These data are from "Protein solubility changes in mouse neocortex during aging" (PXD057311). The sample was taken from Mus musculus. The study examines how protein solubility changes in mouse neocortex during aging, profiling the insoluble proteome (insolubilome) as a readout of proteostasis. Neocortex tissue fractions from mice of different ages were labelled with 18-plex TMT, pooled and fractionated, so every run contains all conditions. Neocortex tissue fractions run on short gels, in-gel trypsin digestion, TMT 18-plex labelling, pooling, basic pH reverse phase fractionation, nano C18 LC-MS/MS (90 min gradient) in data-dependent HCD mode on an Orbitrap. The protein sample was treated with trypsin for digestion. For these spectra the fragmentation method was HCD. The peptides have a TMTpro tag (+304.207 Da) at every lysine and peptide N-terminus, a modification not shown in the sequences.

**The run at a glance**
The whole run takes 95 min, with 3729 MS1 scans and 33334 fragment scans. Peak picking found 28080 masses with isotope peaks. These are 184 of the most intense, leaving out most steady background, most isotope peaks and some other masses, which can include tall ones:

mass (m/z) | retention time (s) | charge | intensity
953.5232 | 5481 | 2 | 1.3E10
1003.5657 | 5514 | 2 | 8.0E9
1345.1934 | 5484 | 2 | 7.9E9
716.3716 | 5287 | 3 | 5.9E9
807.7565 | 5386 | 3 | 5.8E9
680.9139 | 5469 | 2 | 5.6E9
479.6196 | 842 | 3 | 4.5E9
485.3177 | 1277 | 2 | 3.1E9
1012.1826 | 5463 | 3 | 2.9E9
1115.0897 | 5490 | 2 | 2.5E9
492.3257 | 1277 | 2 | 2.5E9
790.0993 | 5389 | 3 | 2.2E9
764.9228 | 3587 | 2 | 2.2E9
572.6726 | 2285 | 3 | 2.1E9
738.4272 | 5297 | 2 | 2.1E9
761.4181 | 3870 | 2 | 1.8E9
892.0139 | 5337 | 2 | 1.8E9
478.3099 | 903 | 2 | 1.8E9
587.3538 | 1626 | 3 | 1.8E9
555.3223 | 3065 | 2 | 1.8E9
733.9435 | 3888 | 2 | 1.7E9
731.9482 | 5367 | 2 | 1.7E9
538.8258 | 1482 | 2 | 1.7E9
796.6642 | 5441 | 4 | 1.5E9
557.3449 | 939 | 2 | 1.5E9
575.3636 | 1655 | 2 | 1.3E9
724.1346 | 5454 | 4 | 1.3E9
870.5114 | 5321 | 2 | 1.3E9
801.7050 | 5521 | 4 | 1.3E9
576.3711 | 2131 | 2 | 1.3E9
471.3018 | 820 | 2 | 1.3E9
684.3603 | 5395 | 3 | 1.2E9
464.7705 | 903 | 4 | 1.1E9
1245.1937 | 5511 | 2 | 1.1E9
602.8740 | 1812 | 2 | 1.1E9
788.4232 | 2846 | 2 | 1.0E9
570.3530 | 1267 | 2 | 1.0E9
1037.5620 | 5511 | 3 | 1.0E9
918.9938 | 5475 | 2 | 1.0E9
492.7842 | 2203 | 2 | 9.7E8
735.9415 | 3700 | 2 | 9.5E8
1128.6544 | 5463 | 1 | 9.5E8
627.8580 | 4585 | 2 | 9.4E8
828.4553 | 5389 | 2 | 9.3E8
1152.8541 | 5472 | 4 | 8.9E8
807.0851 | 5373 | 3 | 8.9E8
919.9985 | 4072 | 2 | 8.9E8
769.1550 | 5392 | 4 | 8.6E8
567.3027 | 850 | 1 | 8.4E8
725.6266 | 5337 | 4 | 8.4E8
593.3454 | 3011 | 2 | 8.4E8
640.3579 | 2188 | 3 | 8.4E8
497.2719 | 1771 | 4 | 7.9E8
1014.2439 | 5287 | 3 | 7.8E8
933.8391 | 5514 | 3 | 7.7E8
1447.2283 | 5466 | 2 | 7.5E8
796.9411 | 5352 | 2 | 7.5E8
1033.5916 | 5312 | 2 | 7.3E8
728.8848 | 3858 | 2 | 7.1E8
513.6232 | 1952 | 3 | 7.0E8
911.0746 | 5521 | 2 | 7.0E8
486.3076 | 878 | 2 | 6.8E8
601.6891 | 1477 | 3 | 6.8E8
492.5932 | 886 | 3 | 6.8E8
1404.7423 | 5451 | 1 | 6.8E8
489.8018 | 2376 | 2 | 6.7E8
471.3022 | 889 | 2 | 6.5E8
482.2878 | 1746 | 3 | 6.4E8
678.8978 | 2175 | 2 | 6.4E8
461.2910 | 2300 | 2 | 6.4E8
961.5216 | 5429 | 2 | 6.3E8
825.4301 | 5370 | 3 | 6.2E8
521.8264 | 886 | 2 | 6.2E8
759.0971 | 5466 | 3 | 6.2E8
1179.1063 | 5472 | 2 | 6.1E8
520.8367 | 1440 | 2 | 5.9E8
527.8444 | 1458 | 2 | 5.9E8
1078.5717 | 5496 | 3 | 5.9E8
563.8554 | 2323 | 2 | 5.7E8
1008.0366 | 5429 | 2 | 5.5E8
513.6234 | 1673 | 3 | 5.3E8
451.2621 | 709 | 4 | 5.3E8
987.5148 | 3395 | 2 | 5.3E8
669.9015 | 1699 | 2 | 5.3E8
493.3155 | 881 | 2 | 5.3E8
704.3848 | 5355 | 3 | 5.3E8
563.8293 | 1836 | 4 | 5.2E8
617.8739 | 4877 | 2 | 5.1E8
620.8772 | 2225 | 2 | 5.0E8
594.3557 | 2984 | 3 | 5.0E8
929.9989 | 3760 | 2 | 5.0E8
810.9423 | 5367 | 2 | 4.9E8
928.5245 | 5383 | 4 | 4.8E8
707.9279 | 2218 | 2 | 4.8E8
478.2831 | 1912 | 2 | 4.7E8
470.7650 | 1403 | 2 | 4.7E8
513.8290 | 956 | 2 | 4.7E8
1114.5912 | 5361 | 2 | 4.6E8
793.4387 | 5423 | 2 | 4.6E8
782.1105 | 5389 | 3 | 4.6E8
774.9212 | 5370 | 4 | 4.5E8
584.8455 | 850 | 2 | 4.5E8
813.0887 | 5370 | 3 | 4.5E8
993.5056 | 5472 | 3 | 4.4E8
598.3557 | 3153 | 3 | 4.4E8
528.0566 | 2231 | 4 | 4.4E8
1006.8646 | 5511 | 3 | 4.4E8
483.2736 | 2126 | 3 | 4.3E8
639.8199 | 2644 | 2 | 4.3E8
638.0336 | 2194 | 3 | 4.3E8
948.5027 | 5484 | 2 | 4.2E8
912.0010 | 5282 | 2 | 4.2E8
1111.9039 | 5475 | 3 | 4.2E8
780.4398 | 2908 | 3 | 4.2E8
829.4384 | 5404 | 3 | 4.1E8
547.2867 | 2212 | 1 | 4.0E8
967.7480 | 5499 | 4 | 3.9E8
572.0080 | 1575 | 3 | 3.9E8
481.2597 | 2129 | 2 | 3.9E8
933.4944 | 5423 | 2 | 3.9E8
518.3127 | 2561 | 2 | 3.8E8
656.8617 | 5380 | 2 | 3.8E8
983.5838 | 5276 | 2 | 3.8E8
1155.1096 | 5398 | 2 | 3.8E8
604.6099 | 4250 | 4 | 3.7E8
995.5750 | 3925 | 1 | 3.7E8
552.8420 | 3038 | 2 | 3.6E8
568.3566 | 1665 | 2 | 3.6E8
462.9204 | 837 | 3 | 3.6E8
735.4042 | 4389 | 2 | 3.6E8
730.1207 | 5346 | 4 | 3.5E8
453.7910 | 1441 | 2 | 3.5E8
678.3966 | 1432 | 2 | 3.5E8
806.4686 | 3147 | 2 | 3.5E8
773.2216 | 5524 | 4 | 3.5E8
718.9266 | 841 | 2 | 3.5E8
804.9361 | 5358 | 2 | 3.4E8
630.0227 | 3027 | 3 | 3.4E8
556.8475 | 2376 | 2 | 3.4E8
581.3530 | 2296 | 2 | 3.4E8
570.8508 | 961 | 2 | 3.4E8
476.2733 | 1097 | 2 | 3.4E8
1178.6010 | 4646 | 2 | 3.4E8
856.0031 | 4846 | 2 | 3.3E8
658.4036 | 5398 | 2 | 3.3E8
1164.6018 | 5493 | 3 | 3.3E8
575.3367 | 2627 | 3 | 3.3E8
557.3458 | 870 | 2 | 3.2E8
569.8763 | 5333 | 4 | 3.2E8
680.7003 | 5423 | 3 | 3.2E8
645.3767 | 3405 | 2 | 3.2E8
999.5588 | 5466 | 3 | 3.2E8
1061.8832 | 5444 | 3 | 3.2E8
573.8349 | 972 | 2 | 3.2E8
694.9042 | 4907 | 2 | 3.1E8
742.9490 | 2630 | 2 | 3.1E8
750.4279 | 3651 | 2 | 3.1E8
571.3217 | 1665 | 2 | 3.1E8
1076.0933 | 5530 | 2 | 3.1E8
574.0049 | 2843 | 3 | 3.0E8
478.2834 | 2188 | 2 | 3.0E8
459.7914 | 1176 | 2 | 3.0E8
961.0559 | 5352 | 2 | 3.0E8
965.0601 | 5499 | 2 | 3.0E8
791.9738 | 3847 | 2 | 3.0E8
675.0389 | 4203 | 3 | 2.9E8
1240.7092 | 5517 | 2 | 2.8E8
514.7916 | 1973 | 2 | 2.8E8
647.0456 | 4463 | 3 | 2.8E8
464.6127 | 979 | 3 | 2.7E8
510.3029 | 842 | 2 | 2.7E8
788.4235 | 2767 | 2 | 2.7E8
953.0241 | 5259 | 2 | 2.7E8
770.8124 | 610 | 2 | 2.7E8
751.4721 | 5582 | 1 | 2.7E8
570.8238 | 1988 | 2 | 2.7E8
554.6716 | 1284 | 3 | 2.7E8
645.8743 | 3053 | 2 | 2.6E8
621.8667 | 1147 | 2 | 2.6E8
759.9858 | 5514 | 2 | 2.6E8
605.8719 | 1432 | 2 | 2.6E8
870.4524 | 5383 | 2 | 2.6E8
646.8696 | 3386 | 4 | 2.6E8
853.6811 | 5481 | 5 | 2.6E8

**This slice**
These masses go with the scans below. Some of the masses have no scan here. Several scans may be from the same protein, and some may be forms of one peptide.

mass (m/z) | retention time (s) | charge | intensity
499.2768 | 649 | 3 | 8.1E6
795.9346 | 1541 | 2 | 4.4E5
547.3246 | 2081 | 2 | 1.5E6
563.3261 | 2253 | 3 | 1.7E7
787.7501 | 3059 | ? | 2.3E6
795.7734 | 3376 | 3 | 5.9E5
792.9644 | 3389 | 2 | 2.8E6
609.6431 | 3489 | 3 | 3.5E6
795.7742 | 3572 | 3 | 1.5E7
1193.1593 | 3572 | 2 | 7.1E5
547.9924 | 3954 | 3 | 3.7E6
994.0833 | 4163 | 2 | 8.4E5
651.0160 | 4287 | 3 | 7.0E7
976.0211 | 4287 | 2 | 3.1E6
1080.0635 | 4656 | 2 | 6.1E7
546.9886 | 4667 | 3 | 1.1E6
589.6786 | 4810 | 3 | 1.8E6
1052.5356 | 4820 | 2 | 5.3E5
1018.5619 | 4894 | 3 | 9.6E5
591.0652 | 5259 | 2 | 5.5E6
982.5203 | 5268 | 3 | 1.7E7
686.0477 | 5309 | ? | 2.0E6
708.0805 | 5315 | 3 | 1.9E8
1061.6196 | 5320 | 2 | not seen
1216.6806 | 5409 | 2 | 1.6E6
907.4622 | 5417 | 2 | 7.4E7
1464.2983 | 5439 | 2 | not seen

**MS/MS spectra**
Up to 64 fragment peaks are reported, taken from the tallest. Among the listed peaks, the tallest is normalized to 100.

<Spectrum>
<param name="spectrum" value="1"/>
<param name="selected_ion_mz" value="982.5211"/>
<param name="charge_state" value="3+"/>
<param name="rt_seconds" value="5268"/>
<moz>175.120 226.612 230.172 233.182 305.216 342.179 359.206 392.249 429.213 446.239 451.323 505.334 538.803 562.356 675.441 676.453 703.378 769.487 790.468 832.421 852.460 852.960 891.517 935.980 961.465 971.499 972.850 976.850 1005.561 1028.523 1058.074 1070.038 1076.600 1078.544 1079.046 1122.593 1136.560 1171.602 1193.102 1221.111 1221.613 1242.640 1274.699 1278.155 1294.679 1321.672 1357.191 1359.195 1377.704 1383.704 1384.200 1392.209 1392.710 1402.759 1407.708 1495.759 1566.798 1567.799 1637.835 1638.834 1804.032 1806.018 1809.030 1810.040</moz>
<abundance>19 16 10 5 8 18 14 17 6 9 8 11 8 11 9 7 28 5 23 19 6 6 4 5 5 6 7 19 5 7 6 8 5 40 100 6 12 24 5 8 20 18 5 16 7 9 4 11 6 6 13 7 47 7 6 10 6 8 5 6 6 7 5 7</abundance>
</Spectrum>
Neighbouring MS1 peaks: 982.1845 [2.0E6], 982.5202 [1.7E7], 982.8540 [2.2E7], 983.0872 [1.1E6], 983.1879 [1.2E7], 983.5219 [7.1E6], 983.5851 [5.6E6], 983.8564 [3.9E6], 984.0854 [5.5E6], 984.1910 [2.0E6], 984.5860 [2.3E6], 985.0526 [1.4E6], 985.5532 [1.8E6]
Putative peptide: SLGLDTNASQAAGGRAPLEEGSLSPSR
Est. probability: 99%
Matched peaks: y1 175.120 | tag ion 305.216 | y3-NH3 342.179 | y3 359.206 | b1 392.249 | y4-NH3 429.213 | y4 446.239 | b2 505.334 | b3 562.356 | b4 675.441 | y7 703.378 | b5 790.468 | y8 832.421 | b15++ 852.460 | b15++ M+1 852.960 | b6 891.517 | y9 961.465 | p-NH3+++ 976.850 | b7 1005.561 | y22-NH3++ 1070.038 | b8 1076.600 | y22++ 1078.544 | y22++ M+1 1079.046 | y11 1171.602 | y25++ 1221.111 | y25++ M+1 1221.613 | y12 1242.640 | b26-NH3++ 1377.704 | y15-NH3 1495.759 | y16-NH3 1566.798 | y16-NH3 M+1 1567.799 | y17-NH3 1637.835 | y17-NH3 M+1 1638.834

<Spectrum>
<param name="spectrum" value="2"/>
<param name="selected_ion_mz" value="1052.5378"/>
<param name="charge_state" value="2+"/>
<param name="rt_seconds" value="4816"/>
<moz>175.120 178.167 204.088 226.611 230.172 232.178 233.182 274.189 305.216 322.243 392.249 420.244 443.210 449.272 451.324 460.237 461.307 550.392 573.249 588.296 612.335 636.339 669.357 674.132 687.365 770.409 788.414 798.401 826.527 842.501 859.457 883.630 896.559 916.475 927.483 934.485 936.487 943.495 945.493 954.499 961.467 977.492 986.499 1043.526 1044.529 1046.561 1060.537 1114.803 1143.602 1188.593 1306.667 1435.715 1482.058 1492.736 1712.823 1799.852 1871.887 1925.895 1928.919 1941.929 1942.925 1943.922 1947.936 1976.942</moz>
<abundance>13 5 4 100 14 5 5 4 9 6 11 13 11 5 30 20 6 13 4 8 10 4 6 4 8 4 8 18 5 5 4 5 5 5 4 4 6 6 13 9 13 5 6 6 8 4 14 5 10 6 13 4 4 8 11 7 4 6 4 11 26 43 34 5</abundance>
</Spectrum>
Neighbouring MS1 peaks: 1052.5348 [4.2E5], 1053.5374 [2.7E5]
Putative peptide: SGYGEYVQQTVQPGMR
Est. probability: 99%
Matched peaks: y1 175.120 | tag ion 305.216 | b1 392.249 | y4-NH3 443.210 | b2 449.272 | y4 460.237 | y5 588.296 | b3 612.335 | b4 669.357 | y6 687.365 | y7-H2O 770.409 | y7 788.414 | b5 798.401 | y8 916.475 | b6 961.467 | p-H2O++ 1043.526 | y9 1044.529 | b7 1060.537 | y10 1143.602 | b8 1188.593 | y11 1306.667 | y12 1435.715 | y13 1492.736 | y15 1712.823

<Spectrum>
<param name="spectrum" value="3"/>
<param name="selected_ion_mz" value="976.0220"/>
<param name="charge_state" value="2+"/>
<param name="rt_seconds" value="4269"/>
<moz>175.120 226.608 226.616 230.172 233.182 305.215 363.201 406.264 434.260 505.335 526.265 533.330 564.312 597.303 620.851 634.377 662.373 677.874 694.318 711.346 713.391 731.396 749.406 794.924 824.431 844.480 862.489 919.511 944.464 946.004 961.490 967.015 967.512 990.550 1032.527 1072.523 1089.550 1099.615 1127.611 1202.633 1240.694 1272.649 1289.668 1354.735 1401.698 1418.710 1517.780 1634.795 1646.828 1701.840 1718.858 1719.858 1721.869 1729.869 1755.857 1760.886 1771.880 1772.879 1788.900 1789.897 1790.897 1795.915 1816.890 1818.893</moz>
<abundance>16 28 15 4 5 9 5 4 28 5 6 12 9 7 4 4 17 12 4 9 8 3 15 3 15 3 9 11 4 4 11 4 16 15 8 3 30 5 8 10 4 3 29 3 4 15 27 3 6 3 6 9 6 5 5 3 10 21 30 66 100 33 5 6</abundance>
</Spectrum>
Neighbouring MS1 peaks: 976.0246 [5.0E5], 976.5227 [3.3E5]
Putative peptide: EVESIGAHLNAYSTR
Est. probability: 99%
Matched peaks: y1 175.120 | tag ion 305.215 | y3 363.201 | a1 406.264 | b1 434.260 | a2 505.335 | y4 526.265 | b2 533.330 | b8++ 564.312 | y5 597.303 | b9++ 620.851 | a3 634.377 | b3 662.373 | b10++ 677.874 | y6-NH3 694.318 | y6 711.346 | b11++ 713.391 | b4-H2O 731.396 | b4 749.406 | b12++ 794.924 | y7 824.431 | b5-H2O 844.480 | b5 862.489 | b6 919.511 | y8-NH3 944.464 | y8 961.490 | p-H2O++ 967.015 | p-NH3++ 967.512 | b7 990.550 | y9 1032.527 | y10-NH3 1072.523 | y10 1089.550 | a8 1099.615 | b8 1127.611 | y11 1202.633 | b9 1240.694 | y12-NH3 1272.649 | y12 1289.668 | b10 1354.735 | y13 1418.710 | y14 1517.780

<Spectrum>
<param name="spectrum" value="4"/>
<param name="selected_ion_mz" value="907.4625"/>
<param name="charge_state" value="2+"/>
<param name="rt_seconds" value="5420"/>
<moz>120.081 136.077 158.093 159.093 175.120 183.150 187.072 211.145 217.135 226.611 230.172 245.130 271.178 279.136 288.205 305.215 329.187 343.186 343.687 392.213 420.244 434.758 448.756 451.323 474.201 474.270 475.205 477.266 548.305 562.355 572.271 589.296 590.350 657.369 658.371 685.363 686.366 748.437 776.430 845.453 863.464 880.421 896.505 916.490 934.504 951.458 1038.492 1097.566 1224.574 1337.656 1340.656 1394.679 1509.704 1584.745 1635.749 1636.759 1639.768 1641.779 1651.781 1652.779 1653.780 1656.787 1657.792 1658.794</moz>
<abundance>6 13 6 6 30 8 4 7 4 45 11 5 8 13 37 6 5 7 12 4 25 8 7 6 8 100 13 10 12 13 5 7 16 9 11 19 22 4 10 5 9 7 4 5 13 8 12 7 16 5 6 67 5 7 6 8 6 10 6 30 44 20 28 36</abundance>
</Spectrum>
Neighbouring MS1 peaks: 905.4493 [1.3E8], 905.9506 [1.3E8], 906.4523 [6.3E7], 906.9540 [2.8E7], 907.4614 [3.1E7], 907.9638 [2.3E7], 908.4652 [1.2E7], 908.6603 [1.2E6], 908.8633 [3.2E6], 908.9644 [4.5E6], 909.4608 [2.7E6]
Putative peptide: DGLWSAYQDGELR
Est. probability: 99%
Matched peaks: immonium Y 136.077 | y1-NH3 158.093 | immonium W 159.093 | y1 175.120 | internal GE 187.072 | y2-NH3 271.178 | y2 288.205 | tag ion 305.215 | b1 420.244 | y4 474.270 | b2 477.266 | a3 562.355 | y5-NH3 572.271 | y5 589.296 | b3 590.350 | a4 748.437 | b4 776.430 | b5-H2O 845.453 | b5 863.464 | y7 880.421 | b6-H2O 916.490 | b6 934.504 | y8 951.458 | y9 1038.492 | b7 1097.566 | y10 1224.574 | y11 1337.656 | b9 1340.656 | y12 1394.679 | b11-NH3 1509.704

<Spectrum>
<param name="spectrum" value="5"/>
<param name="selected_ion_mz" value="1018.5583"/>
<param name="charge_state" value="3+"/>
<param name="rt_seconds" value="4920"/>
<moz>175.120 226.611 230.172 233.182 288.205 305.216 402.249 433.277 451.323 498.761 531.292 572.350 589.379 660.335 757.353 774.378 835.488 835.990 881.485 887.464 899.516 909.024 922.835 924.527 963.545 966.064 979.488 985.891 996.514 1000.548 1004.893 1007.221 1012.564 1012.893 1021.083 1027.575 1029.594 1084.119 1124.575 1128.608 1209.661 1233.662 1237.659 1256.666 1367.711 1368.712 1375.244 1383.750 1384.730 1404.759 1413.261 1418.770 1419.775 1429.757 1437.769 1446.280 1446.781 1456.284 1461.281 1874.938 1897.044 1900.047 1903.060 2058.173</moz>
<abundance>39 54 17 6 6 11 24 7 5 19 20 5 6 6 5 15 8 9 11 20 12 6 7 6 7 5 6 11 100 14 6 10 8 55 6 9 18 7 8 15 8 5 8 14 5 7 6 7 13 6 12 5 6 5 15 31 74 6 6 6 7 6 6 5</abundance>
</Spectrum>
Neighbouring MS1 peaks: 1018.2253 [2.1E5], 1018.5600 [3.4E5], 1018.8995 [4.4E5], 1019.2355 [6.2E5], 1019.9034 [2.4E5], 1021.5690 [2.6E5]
Putative peptide: QRYEDQLKQQQLLNEENLR
Est. probability: 90%
Matched peaks: y1 175.120 | y2 288.205 | tag ion 305.216 | y3 402.249 | b1 433.277 | b5++ 498.761 | y4 531.292 | b2-NH3 572.350 | b2 589.379 | y5 660.335 | y6-NH3 757.353 | y6 774.378 | b8++ 835.488 | b8++ M+1 835.990 | b4 881.485 | y7 887.464 | b9++ 899.516 | y12++ 909.024 | b10++ 963.545 | b5-NH3 979.488 | b5 996.514 | y8 1000.548 | p-H2O+++ 1012.564 | p-NH3+++ 1012.893 | y14-NH3++ 1021.083 | b11++ 1027.575 | y14++ 1029.594 | b12++ 1084.119 | b6 1124.575 | y9 1128.608 | a7 1209.661 | b7 1237.659 | y10 1256.666 | y11-NH3 1367.711 | y11-NH3 M+1 1368.712 | b17-NH3++ 1375.244 | b17++ 1383.750 | y11 1384.730 | y14 2058.173

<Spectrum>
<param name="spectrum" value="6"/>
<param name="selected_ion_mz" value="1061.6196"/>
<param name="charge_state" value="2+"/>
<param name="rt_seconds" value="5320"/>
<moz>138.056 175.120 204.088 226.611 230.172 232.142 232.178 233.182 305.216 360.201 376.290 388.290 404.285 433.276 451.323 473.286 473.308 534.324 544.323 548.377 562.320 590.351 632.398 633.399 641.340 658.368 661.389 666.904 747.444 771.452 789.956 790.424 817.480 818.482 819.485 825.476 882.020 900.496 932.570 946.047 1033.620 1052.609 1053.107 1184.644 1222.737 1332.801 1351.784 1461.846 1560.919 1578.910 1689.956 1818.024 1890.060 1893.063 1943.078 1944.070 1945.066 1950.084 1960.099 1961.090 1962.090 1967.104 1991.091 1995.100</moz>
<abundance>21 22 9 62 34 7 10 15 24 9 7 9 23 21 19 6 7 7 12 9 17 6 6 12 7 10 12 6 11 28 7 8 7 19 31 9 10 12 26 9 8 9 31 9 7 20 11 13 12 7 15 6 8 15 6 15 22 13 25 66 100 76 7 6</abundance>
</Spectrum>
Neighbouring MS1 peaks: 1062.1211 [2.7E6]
Putative peptide: QEVEKELNALQGR
Est. probability: 99%
Matched peaks: y1 175.120 | y2 232.142 | tag ion 305.216 | y3 360.201 | b1 433.276 | y4 473.286 | a2 534.324 | y5 544.323 | b2 562.320 | a3 633.399 | y6-NH3 641.340 | y6 658.368 | b3 661.389 | y9++ 666.904 | y7 771.452 | b8++ 789.956 | b9++ 825.476 | b10++ 882.020 | y8 900.496 | b11++ 946.047 | p-H2O++ 1052.609 | p-NH3++ 1053.107 | b5 1222.737 | y9 1332.801 | b6 1351.784 | y10 1461.846 | y11 1560.919 | b8 1578.910 | y12 1689.956

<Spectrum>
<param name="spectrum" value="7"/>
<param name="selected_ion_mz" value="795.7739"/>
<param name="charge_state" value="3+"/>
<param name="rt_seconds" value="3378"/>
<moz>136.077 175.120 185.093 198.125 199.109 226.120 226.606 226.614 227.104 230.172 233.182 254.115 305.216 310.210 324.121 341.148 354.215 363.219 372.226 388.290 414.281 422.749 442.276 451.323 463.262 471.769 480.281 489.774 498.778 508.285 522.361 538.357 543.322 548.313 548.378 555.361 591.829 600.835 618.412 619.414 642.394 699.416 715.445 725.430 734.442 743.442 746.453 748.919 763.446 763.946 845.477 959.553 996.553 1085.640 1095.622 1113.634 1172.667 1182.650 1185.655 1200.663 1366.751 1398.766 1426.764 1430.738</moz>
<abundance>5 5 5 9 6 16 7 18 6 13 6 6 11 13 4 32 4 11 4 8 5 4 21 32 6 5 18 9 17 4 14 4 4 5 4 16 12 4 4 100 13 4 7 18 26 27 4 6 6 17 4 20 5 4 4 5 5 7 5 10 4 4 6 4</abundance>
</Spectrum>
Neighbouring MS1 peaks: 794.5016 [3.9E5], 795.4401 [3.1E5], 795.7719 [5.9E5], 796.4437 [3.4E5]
Putative peptide: HLSTPSSVSPEPQDPAK
Est. probability: 99%
Matched peaks: internal PS 185.093 | internal PQ-CO 198.125 | internal TP 199.109 | internal PQ 226.120 | internal PE 227.104 | tag ion 305.216 | y3++ 310.210 | internal PQD 341.148 | b4-H2O++ 363.219 | b4++ 372.226 | a1 414.281 | y5-H2O++ 422.749 | b1 442.276 | y1 451.323 | y6-NH3++ 471.769 | y6++ 480.281 | b7-H2O++ 498.778 | y2 522.361 | b8-H2O++ 548.313 | b2 555.361 | b9-H2O++ 591.829 | b9++ 600.835 | y3 619.414 | b3 642.394 | a4 715.445 | b4-H2O 725.430 | y4 734.442 | b4 743.442 | y5-NH3 845.477 | y6 959.553 | b7-H2O 996.553 | a8 1085.640 | b8-H2O 1095.622 | b8 1113.634 | a9 1172.667 | b9-H2O 1182.650 | y8 1185.655 | b9 1200.663 | a11 1398.766 | b11 1426.764

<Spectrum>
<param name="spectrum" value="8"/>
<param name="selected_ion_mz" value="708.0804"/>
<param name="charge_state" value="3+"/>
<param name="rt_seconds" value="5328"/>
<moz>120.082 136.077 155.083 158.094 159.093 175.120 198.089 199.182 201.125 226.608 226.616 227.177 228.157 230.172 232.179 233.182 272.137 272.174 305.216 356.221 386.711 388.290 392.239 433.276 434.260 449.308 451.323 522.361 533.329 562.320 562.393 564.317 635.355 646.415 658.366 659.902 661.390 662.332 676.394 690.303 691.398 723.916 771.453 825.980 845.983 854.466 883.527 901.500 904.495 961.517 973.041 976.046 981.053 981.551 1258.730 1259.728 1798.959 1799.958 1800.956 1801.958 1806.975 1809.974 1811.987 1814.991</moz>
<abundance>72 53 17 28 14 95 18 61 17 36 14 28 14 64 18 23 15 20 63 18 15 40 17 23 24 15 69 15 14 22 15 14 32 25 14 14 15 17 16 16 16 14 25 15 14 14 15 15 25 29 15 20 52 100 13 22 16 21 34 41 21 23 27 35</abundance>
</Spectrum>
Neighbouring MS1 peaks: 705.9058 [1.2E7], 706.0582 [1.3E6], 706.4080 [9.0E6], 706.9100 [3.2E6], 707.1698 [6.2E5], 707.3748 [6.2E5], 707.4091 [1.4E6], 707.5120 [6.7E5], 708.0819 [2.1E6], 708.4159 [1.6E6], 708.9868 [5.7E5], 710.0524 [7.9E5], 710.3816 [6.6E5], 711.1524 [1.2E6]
Same neutral mass as scan 6, at another charge and at about the same time. Shared peaks include scan 6's b1, b2, b3, y1, y6 and y7.
Putative peptide: QEVEKELNALQGR
Est. probability: 90%
Matched peaks: y1-NH3 158.094 | y1 175.120 | tag ion 305.216 | b1 433.276 | b2 562.320 | y6 658.366 | b3 661.390 | b6++ 676.394 | y7 771.453

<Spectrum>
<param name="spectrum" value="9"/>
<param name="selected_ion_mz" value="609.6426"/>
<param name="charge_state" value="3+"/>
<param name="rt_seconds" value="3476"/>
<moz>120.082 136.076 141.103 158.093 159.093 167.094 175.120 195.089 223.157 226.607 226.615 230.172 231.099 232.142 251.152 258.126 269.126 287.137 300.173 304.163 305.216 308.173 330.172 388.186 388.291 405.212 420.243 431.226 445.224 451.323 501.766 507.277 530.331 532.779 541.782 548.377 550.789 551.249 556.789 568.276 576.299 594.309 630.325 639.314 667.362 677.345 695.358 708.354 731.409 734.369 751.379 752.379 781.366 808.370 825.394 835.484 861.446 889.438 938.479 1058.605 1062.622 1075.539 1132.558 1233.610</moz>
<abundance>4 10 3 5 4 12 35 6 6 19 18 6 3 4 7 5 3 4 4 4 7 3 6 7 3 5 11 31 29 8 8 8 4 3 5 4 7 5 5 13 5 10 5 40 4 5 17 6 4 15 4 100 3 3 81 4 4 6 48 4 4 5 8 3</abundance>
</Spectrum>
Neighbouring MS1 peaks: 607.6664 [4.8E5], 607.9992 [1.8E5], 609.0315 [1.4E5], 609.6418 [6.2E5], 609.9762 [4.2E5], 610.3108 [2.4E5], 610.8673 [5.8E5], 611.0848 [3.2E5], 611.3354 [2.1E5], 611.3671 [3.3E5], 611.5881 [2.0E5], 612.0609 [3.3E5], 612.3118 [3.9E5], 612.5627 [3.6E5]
Putative peptide: DSSTGHLWAYTER
Est. probability: 99%
Matched peaks: immonium Y 136.076 | y1-NH3 158.093 | immonium W 159.093 | internal GH-CO 167.094 | y1 175.120 | internal GH 195.089 | internal HL-CO 223.157 | internal TE 231.099 | internal HL 251.152 | internal WA 258.126 | y2-NH3 287.137 | internal LW 300.173 | y2 304.163 | tag ion 305.216 | internal GHL 308.173 | y3-NH3 388.186 | y3 405.212 | b1 420.243 | b6++ 445.224 | b7++ 501.766 | b2 507.277 | y4-NH3 551.249 | y4 568.276 | b3-H2O 576.299 | b3 594.309 | b9++ 630.325 | y5 639.314 | a4 667.362 | b4-H2O 677.345 | b4 695.358 | b5-H2O 734.369 | b5 752.379 | y6-NH3 808.370 | y6 825.394 | a6 861.446 | b6 889.438 | y7 938.479 | y8 1075.539 | y9 1132.558 | y10 1233.610

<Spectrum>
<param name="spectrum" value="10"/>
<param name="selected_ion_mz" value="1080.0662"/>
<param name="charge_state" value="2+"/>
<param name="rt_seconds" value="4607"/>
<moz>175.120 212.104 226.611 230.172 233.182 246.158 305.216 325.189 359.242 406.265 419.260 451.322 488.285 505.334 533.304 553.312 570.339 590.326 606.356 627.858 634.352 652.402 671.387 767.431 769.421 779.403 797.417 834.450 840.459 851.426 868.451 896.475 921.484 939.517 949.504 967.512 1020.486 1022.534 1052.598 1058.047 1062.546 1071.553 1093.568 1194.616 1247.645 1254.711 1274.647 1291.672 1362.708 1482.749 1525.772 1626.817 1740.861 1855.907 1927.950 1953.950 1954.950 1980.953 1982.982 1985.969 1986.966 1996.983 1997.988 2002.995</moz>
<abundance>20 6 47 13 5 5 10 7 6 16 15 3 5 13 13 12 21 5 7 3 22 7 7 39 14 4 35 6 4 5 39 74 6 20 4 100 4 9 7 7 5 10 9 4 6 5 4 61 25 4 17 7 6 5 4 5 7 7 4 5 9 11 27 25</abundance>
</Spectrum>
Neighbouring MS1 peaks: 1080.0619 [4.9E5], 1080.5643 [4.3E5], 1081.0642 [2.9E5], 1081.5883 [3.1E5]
Putative peptide: NNTYAPTATSYTPNLAR
Est. probability: 99%
Matched peaks: y1 175.120 | internal PN 212.104 | y2 246.158 | tag ion 305.216 | internal PNL 325.189 | y3 359.242 | b1 419.260 | b2 533.304 | y5-NH3 553.312 | y5 570.339 | a3 606.356 | b3 634.352 | y6 671.387 | a4 769.421 | b4-H2O 779.403 | b4 797.417 | y7 834.450 | a5 840.459 | b5-NH3 851.426 | b5 868.451 | y8 921.484 | y9 1022.534 | p-NH3++ 1071.553 | y10 1093.568 | y11 1194.616 | y12-NH3 1274.647 | y12 1291.672 | y13 1362.708 | y14 1525.772 | y15 1626.817 | y16 1740.861

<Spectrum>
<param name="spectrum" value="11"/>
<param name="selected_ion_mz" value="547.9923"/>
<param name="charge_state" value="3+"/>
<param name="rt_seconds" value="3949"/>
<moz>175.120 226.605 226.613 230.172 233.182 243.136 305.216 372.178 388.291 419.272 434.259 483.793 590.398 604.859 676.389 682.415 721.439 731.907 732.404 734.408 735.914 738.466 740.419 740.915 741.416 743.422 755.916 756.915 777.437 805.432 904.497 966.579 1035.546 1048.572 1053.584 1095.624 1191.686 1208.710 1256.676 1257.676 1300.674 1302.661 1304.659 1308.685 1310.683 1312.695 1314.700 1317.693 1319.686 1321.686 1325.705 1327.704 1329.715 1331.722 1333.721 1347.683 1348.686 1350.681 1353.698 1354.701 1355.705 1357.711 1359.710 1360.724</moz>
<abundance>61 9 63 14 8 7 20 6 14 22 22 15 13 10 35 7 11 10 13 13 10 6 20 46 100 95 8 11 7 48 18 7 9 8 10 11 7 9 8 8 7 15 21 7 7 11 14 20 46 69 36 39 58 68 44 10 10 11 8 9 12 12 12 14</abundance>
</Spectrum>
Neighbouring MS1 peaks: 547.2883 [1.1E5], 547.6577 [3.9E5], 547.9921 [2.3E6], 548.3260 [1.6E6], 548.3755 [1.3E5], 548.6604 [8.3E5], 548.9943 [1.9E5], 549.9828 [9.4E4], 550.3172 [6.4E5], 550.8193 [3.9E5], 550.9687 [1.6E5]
Putative peptide: ELEEVMKR
Est. probability: 99%
Matched peaks: y1 175.120 | tag ion 305.216 | internal LEE 372.178 | y4++ 419.272 | b1 434.259 | y5++ 483.793 | y2-NH3 590.398 | y7++ 604.859 | b3 676.389 | y3-NH3 721.439 | y3 738.466 | a4 777.437 | b4 805.432 | b5 904.497 | y5 966.579 | b6 1035.546 | y6 1095.624 | y7-NH3 1191.686 | y7 1208.710

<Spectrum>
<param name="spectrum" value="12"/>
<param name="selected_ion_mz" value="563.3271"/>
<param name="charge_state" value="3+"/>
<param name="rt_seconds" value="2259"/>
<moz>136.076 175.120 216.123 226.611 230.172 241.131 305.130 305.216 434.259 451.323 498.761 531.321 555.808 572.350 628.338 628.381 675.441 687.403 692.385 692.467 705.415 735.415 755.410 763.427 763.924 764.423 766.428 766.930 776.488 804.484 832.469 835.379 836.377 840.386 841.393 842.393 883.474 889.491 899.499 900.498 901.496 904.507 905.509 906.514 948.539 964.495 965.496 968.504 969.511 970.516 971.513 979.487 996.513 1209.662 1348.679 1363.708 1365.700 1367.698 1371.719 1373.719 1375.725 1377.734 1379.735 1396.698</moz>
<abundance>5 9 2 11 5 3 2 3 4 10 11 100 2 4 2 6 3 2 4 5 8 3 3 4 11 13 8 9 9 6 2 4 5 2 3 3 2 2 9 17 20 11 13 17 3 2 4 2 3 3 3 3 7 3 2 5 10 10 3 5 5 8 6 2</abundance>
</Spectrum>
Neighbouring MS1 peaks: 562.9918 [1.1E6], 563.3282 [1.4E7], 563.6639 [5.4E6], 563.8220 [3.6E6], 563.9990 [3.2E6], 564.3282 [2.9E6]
Relative to scan 5, the neutral mass is about 1365.69 Da lighter. Recurring here: that scan's b5 and b5++. Shifted by that mass: scan 5's y14 to 692.467 (y3 here).
Putative peptide: QRYEDQLK
Est. probability: 80%
Matched peaks: immonium Y 136.076 | tag ion 305.216 | y1 451.323 | b5++ 498.761 | b2-NH3 572.350 | y3-NH3 675.441 | y3 692.467 | b3-NH3 735.415 | b5-NH3 979.487 | b5 996.513

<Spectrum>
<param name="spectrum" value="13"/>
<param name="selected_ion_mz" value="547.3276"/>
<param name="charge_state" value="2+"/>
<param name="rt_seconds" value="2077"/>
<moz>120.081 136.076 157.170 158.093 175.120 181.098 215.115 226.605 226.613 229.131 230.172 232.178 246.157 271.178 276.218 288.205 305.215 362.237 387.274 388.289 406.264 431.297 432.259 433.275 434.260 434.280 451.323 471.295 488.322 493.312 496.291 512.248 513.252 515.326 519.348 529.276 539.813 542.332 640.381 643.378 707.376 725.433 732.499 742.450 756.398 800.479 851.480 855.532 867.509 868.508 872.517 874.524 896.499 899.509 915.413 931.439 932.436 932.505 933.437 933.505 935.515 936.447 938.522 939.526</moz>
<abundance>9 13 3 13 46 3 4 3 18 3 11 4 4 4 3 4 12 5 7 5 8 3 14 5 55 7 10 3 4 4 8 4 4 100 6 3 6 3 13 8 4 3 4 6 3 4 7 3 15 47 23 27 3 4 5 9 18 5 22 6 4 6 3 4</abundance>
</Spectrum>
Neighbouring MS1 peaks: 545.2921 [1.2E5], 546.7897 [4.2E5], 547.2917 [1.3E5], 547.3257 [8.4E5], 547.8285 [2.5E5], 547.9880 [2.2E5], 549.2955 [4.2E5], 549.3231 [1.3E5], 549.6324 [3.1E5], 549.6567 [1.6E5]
Putative peptide: GPM(+15.99)TVLR
Est. probability: 90%
Matched peaks: y1-NH3 158.093 | y1 175.120 | y2-NH3 271.178 | y2 288.205 | tag ion 305.215 | b1 362.237 | y3 387.274 | a2 431.297 | y4-NH3 471.295 | y4 488.322 | p-CH4SO++ 515.326 | b3-CH4SO 542.332 | b4-CH4SO 643.378 | b4 707.376 | b5-CH4SO 742.450 | b6-CH4SO 855.532

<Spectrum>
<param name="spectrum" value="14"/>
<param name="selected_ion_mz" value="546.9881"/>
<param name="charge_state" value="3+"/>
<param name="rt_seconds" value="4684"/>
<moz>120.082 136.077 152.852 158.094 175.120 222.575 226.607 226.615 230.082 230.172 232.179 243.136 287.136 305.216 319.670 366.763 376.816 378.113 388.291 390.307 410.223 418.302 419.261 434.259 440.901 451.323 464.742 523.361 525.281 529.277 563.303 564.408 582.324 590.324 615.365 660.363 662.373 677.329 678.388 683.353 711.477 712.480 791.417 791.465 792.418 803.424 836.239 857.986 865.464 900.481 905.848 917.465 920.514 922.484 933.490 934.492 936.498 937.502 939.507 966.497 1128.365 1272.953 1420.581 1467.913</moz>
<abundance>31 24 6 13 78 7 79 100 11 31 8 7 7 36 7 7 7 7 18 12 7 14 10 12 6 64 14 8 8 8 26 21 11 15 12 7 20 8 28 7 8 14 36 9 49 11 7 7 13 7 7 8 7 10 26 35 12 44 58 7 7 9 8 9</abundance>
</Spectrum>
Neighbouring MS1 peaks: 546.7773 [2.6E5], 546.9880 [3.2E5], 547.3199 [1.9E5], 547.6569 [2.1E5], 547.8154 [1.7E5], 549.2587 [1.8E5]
Putative peptide: EEVEHFLK
Est. probability: 99%
Matched peaks: immonium F 120.082 | tag ion 305.216 | b1 434.259 | y1 451.323 | b5++ 464.742 | b2 563.303 | y2 564.408 | b3 662.373 | y3 711.477 | b4 791.417

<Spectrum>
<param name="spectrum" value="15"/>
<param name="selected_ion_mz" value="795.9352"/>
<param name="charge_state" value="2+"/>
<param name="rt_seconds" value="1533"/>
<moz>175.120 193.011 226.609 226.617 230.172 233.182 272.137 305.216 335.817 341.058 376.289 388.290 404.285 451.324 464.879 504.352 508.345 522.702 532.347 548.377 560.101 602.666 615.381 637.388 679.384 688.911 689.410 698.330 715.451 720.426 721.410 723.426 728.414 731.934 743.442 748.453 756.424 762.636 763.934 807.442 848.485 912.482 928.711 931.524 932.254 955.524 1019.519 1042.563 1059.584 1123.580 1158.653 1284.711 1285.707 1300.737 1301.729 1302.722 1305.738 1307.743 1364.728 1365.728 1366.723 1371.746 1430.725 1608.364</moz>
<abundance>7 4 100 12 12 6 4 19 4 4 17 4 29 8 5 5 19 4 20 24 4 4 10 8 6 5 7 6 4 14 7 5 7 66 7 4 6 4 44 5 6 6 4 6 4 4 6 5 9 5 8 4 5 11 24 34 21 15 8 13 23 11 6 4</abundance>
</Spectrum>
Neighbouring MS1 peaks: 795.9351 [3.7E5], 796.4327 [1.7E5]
Putative peptide: VQM(+15.99)QM(+15.99)EGK
Est. probability: 99%
Matched peaks: tag ion 305.216 | a1 376.289 | b1 404.285 | y1 451.324 | a2 504.352 | y2 508.345 | b2 532.347 | b3-CH4SO 615.381 | y3 637.388 | b3 679.384 | y4-CH4SO 720.426 | b4-CH4SO 743.442 | p-CH4SO++ 763.934 | b4 807.442 | y5-CH4SO 848.485 | y5 912.482 | b6-CH4SO 1019.519 | y7-CH4SO 1123.580

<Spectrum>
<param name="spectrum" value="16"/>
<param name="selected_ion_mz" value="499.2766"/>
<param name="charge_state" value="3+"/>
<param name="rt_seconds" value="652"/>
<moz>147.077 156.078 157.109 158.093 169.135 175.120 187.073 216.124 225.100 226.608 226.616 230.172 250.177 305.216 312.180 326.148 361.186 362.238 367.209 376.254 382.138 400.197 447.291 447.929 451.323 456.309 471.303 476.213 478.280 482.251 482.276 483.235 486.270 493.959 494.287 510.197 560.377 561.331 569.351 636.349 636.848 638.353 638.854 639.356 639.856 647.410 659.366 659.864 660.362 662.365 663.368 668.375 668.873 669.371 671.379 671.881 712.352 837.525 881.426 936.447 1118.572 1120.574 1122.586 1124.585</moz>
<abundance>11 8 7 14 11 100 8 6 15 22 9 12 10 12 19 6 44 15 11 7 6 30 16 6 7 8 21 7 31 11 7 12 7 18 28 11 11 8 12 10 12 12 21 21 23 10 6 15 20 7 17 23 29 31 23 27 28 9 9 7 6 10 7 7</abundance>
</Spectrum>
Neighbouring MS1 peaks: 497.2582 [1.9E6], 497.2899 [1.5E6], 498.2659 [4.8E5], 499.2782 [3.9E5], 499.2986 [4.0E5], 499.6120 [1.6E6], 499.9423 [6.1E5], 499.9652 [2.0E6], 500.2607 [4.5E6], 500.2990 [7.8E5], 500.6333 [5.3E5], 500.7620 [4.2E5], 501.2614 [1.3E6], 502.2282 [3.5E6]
Putative peptide: AALSHGSHQQR
Est. probability: 99%
Matched peaks: y1-H2O 157.109 | y1-NH3 158.093 | y1 175.120 | y3++ 216.124 | tag ion 305.216 | b1 376.254 | b2 447.291 | b3 560.377 | b4 647.410 | y6 712.352 | y8 936.447 | y10 1120.574

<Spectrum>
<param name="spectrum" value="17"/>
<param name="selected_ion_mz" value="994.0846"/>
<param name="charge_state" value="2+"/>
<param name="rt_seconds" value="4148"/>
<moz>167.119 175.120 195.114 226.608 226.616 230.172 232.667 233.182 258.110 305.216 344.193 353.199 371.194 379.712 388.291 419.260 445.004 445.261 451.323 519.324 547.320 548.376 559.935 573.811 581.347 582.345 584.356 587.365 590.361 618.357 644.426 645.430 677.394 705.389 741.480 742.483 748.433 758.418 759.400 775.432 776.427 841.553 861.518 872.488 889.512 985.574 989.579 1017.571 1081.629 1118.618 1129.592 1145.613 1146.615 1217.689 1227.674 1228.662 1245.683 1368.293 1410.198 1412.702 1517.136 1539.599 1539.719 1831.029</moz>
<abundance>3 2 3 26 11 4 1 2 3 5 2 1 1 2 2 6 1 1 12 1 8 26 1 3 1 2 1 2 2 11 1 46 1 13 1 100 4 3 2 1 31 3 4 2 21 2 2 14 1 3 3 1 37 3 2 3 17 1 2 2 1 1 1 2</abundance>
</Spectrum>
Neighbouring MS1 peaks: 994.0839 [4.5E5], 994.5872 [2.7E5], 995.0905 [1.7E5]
Putative peptide: NQASAIQEVPPPK
Est. probability: 99%
Matched peaks: internal PP-CO 167.119 | internal PP 195.114 | internal QE 258.110 | tag ion 305.216 | internal IQE 371.194 | b1 419.260 | y1 451.323 | a2 519.324 | b2 547.320 | y2 548.376 | a3 590.361 | b3 618.357 | y3 645.430 | a4 677.394 | b4 705.389 | y4 742.483 | a5 748.433 | b5-H2O 758.418 | b5-NH3 759.400 | b5 776.427 | y5 841.553 | a6 861.518 | b6-NH3 872.488 | b6 889.512 | p-NH3++ 985.574 | a7 989.579 | b7 1017.571 | y7-NH3 1081.629 | a8 1118.618 | b8-NH3 1129.592 | b8 1146.615 | a9 1217.689 | b9-H2O 1227.674 | b9-NH3 1228.662 | b9 1245.683

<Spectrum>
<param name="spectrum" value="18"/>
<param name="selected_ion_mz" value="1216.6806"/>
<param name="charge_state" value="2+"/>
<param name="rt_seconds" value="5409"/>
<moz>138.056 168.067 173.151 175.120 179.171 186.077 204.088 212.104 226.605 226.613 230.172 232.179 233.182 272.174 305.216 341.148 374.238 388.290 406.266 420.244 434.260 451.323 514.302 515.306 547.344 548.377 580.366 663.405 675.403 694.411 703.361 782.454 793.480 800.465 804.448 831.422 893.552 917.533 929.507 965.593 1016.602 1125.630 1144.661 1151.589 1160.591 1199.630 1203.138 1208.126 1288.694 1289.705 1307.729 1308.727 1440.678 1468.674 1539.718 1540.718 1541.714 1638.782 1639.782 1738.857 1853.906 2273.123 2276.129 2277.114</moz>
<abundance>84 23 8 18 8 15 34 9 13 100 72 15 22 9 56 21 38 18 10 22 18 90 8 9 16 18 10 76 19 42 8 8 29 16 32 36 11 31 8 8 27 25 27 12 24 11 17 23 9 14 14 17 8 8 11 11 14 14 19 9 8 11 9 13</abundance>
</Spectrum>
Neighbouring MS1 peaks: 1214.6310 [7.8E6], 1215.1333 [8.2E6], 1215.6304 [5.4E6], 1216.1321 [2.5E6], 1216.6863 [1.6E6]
Putative peptide: ELQELVQYPVEHPDK
Est. probability: 99%
Matched peaks: tag ion 305.216 | a1 406.266 | b1 434.260 | y1 451.323 | b2 547.344 | y3 663.405 | b3 675.403 | y4-H2O 782.454 | y4 800.465 | b4 804.448 | b5 917.533 | y5 929.507 | b6 1016.602 | y7 1125.630 | b7 1144.661 | y8 1288.694 | b8-H2O 1289.705 | b8 1307.729 | b8 M+1 1308.727

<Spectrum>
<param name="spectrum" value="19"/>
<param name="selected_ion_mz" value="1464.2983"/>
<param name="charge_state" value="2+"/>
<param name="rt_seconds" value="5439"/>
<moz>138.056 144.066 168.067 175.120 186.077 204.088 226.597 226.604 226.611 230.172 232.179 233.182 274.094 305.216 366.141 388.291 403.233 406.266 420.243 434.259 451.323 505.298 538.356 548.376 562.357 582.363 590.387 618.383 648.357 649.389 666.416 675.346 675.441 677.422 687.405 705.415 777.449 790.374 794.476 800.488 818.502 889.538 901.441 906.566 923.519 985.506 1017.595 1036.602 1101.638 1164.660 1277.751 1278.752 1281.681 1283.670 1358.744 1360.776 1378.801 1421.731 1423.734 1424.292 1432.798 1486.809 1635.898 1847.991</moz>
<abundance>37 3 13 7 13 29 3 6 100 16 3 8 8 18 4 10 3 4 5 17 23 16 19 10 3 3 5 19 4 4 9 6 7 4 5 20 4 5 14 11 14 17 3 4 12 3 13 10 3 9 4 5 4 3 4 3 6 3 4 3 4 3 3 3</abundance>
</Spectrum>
Putative peptide: EALSLAQM(+15.99)QEQTLQLEQQSK
Est. probability: 99%
Matched peaks: tag ion 305.216 | a1 406.266 | b1 434.259 | y1 451.323 | b2 505.298 | y2 538.356 | a3 590.387 | b3 618.383 | y3-NH3 649.389 | y3 666.416 | a4 677.422 | b4-H2O 687.405 | b4 705.415 | y4-NH3 777.449 | y4 794.476 | b5-H2O 800.488 | b5 818.502 | b6 889.538 | y5 923.519 | b7 1017.595 | y6 1036.602 | y7 1164.660 | y8 1277.751 | y8 M+1 1278.752 | y9-H2O 1360.776 | y9 1378.801 | b10 1421.731 | y11 1635.898

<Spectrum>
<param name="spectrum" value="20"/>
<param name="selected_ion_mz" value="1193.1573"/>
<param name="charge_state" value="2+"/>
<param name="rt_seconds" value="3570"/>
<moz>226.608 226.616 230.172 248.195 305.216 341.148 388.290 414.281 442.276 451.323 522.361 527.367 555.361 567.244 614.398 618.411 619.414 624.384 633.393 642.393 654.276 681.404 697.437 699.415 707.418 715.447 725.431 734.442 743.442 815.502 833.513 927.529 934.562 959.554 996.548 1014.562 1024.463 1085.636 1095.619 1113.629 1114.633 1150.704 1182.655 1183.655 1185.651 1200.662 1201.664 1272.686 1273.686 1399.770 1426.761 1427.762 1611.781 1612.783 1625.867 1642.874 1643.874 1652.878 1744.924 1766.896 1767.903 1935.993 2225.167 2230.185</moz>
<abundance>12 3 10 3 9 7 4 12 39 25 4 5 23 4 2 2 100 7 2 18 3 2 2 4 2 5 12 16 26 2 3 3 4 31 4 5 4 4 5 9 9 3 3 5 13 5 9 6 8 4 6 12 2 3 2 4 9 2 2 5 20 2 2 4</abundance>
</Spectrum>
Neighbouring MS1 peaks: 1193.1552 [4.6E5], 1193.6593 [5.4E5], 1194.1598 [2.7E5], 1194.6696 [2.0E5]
The same neutral mass as scan 7, in a different charge state, but 3 min later. Shared peaks include scan 7's b9, b11, y1, y2, y3, y4, y6 and y8.
Putative peptide: HLSTPSSVSPEPQDPAK
Est. probability: 99%
Matched peaks: tag ion 305.216 | internal PQD 341.148 | a1 414.281 | b1 442.276 | y1 451.323 | y2 522.361 | a2 527.367 | b2 555.361 | internal PEPQD 567.244 | a3 614.398 | y3 619.414 | b3-H2O 624.384 | b3 642.393 | a4 715.447 | b4-H2O 725.431 | y4 734.442 | b4 743.442 | b6 927.529 | y6 959.554 | b7-H2O 996.548 | b7 1014.562 | a8 1085.636 | b8-H2O 1095.619 | b8 1113.629 | b8 M+1 1114.633 | b9-H2O 1182.655 | y8 1185.651 | b9 1200.662 | y9 1272.686 | y9 M+1 1273.686 | b11 1426.761 | y13 1642.874 | b14 1766.896

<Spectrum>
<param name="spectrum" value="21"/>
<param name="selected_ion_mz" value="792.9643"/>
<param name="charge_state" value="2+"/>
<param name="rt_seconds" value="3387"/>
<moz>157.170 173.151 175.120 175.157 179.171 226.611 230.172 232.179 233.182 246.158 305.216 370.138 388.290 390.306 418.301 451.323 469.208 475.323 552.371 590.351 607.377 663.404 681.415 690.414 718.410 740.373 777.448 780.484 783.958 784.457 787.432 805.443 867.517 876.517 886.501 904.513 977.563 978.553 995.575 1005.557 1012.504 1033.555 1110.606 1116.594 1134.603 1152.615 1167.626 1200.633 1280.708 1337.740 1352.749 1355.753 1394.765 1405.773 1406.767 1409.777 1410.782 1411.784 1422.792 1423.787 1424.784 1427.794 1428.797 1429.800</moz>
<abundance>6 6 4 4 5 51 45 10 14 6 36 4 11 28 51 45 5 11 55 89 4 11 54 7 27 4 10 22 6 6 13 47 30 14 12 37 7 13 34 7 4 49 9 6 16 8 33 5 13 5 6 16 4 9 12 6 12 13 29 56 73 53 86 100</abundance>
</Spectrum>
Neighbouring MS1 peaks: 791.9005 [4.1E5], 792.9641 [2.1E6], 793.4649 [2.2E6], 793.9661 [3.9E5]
Putative peptide: LGDQSVETK
Est. probability: 99%
Matched peaks: tag ion 305.216 | a1 390.306 | b1 418.301 | y1 451.323 | b2 475.323 | y2 552.371 | b3 590.351 | y3-H2O 663.404 | y3 681.415 | a4 690.414 | b4 718.410 | a5 777.448 | y4 780.484 | p-H2O++ 783.958 | p-NH3++ 784.457 | b5-H2O 787.432 | b5 805.443 | y5 867.517 | a6 876.517 | b6-H2O 886.501 | b6 904.513 | y6-H2O 977.563 | y6-NH3 978.553 | y6 995.575 | a7 1005.557 | b7 1033.555 | y7 1110.606 | b8-H2O 1116.594 | b8 1134.603 | y8 1167.626

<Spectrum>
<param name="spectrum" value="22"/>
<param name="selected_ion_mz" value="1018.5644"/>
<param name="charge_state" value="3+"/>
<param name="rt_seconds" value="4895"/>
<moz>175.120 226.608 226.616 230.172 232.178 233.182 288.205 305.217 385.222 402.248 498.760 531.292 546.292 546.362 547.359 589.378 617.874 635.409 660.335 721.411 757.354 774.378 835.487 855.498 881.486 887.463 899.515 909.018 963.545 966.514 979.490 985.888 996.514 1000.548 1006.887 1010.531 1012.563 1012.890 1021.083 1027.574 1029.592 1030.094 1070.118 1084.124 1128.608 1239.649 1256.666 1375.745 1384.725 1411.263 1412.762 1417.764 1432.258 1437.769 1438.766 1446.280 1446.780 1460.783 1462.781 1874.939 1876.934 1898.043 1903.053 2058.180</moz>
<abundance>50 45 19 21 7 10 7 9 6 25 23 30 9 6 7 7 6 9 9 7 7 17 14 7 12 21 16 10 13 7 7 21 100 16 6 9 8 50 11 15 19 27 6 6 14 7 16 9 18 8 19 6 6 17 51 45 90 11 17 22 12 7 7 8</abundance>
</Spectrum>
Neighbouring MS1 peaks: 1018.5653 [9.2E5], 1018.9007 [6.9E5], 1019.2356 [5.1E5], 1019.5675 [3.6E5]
Same precursor as scan 5 and at about the same time. Recurring here: scan 5's y7, y8, y9, y10, y11, y12++, y14 and y14++.
Putative peptide: QRYEDQLKQQQLLNEENLR
Est. probability: 99%
Matched peaks: y1 175.120 | y2 288.205 | tag ion 305.217 | y3-NH3 385.222 | y3 402.248 | b5++ 498.760 | y4 531.292 | b2 589.378 | y5 660.335 | y6-NH3 757.354 | y6 774.378 | b8++ 835.487 | b4 881.486 | y7 887.463 | b9++ 899.515 | y12++ 909.018 | b10++ 963.545 | b5-NH3 979.490 | b5 996.514 | y8 1000.548 | p-H2O+++ 1012.563 | p-NH3+++ 1012.890 | y14-NH3++ 1021.083 | b11++ 1027.574 | y14++ 1029.592 | y14++ M+1 1030.094 | b12++ 1084.124 | y9 1128.608 | y10-NH3 1239.649 | y10 1256.666 | y11 1384.725 | y14 2058.180

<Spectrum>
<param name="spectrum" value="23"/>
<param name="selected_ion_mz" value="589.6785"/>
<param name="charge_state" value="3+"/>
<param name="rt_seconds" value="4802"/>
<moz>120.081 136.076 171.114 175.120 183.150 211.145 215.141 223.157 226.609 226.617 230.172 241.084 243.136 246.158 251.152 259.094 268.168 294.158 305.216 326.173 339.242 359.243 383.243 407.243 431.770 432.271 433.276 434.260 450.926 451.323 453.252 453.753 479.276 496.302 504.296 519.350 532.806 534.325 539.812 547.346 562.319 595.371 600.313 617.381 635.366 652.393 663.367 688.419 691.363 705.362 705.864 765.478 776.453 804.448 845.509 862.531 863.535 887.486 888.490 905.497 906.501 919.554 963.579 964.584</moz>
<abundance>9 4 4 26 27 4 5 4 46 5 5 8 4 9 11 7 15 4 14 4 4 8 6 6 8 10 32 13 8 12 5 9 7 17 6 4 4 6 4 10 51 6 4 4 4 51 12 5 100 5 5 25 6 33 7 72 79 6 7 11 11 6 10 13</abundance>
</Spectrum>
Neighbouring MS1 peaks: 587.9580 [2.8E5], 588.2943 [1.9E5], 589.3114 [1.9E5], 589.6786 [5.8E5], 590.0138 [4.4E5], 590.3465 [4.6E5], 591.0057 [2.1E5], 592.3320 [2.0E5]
Putative peptide: QEELTPLGVHLAR
Est. probability: 99%
Matched peaks: internal LG 171.114 | y1 175.120 | internal PL-CO 183.150 | internal PL 211.145 | internal LT 215.141 | internal HL-CO 223.157 | internal EE-H2O 241.084 | internal EL 243.136 | y2 246.158 | internal HL 251.152 | internal EE 259.094 | internal PLG 268.168 | internal GVH 294.158 | tag ion 305.216 | y3 359.243 | y7++ 383.243 | internal LGVH 407.243 | y8++ 431.770 | b1 433.276 | y4-NH3 479.276 | y4 496.302 | internal PLGVH 504.296 | a2 534.325 | b2 562.319 | y5 595.371 | internal PLGVHL 617.381 | y6-NH3 635.366 | y6 652.393 | a3 663.367 | b3 691.363 | y7 765.478 | a4 776.453 | b4 804.448 | y8-NH3 845.509 | y8 862.531 | y8 M+1 863.535 | b5-H2O 887.486 | b5 905.497 | b5 M+1 906.501 | y9 963.579

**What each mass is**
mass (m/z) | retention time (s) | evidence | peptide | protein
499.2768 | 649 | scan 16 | AALSHGSHQQR | Nptxr
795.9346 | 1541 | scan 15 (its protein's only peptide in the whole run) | VQM(+15.99)QM(+15.99)EGK | Slc25a27 (rests on one peptide)
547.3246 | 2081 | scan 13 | GPM(+15.99)TVLR | Gabra1
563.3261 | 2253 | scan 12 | QRYEDQLK (uncertain) | Atad3a, if the peptide is right
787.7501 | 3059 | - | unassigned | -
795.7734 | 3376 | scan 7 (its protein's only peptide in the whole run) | HLSTPSSVSPEPQDPAK | Arhgef12 (rests on one peptide)
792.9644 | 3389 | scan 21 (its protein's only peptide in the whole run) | LGDQSVETK | Maip1 (rests on one peptide)
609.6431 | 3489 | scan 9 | DSSTGHLWAYTER | Vps18
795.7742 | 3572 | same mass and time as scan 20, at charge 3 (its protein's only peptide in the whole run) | HLSTPSSVSPEPQDPAK | Arhgef12 (rests on one peptide)
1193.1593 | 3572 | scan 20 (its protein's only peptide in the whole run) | HLSTPSSVSPEPQDPAK | Arhgef12 (rests on one peptide)
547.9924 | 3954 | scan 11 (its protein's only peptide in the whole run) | ELEEVMKR | Srek1 (rests on one peptide)
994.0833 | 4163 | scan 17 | NQASAIQEVPPPK | Cul9
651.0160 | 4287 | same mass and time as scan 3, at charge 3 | EVESIGAHLNAYSTR | Uqcrc1
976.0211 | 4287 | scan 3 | EVESIGAHLNAYSTR | Uqcrc1
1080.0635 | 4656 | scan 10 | NNTYAPTATSYTPNLAR | Gabra1
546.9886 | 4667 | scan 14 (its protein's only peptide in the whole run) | EEVEHFLK | Arel1 (rests on one peptide)
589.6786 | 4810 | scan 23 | QEELTPLGVHLAR | Dhx36
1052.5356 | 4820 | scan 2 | SGYGEYVQQTVQPGMR | Cul9
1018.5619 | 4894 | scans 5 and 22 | QRYEDQLKQQQLLNEENLR | Atad3a
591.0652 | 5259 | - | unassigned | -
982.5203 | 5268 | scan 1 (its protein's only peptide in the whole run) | SLGLDTNASQAAGGRAPLEEGSLSPSR | Rftn2 (rests on one peptide)
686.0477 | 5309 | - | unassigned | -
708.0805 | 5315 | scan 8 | QEVEKELNALQGR | Nptxr
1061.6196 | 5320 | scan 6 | QEVEKELNALQGR | Nptxr
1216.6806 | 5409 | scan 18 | ELQELVQYPVEHPDK | Vcp
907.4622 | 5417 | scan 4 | DGLWSAYQDGELR | Nptxr
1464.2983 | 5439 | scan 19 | EALSLAQM(+15.99)QEQTLQLEQQSK | Atad3a

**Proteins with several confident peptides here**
- Scans 2 and 17: 2 peptides of Cullin-9 (Cul9, Q80TT8). These scans cover residues 374-389 and 2319-2331 of its 2530 residues.
- Scans 4, 6, 8 and 16: 3 peptides of Neuronal pentraxin receptor (Nptxr, Q99J85). These scans cover residues 247-270 and 383-395 of its 493 residues.
- Scans 5, 19 and 22: 2 peptides of ATPase family AAA domain-containing protein 3A (Atad3a, Q925I1). These scans cover residues 72-91 and 138-156 of its 591 residues. Scan 12 may belong here too.
- Scans 10 and 13: 2 peptides of Gamma-aminobutyric acid receptor subunit alpha-1 (Gabra1, P62812). These scans cover residues 105-111 and 364-380 of its 455 residues.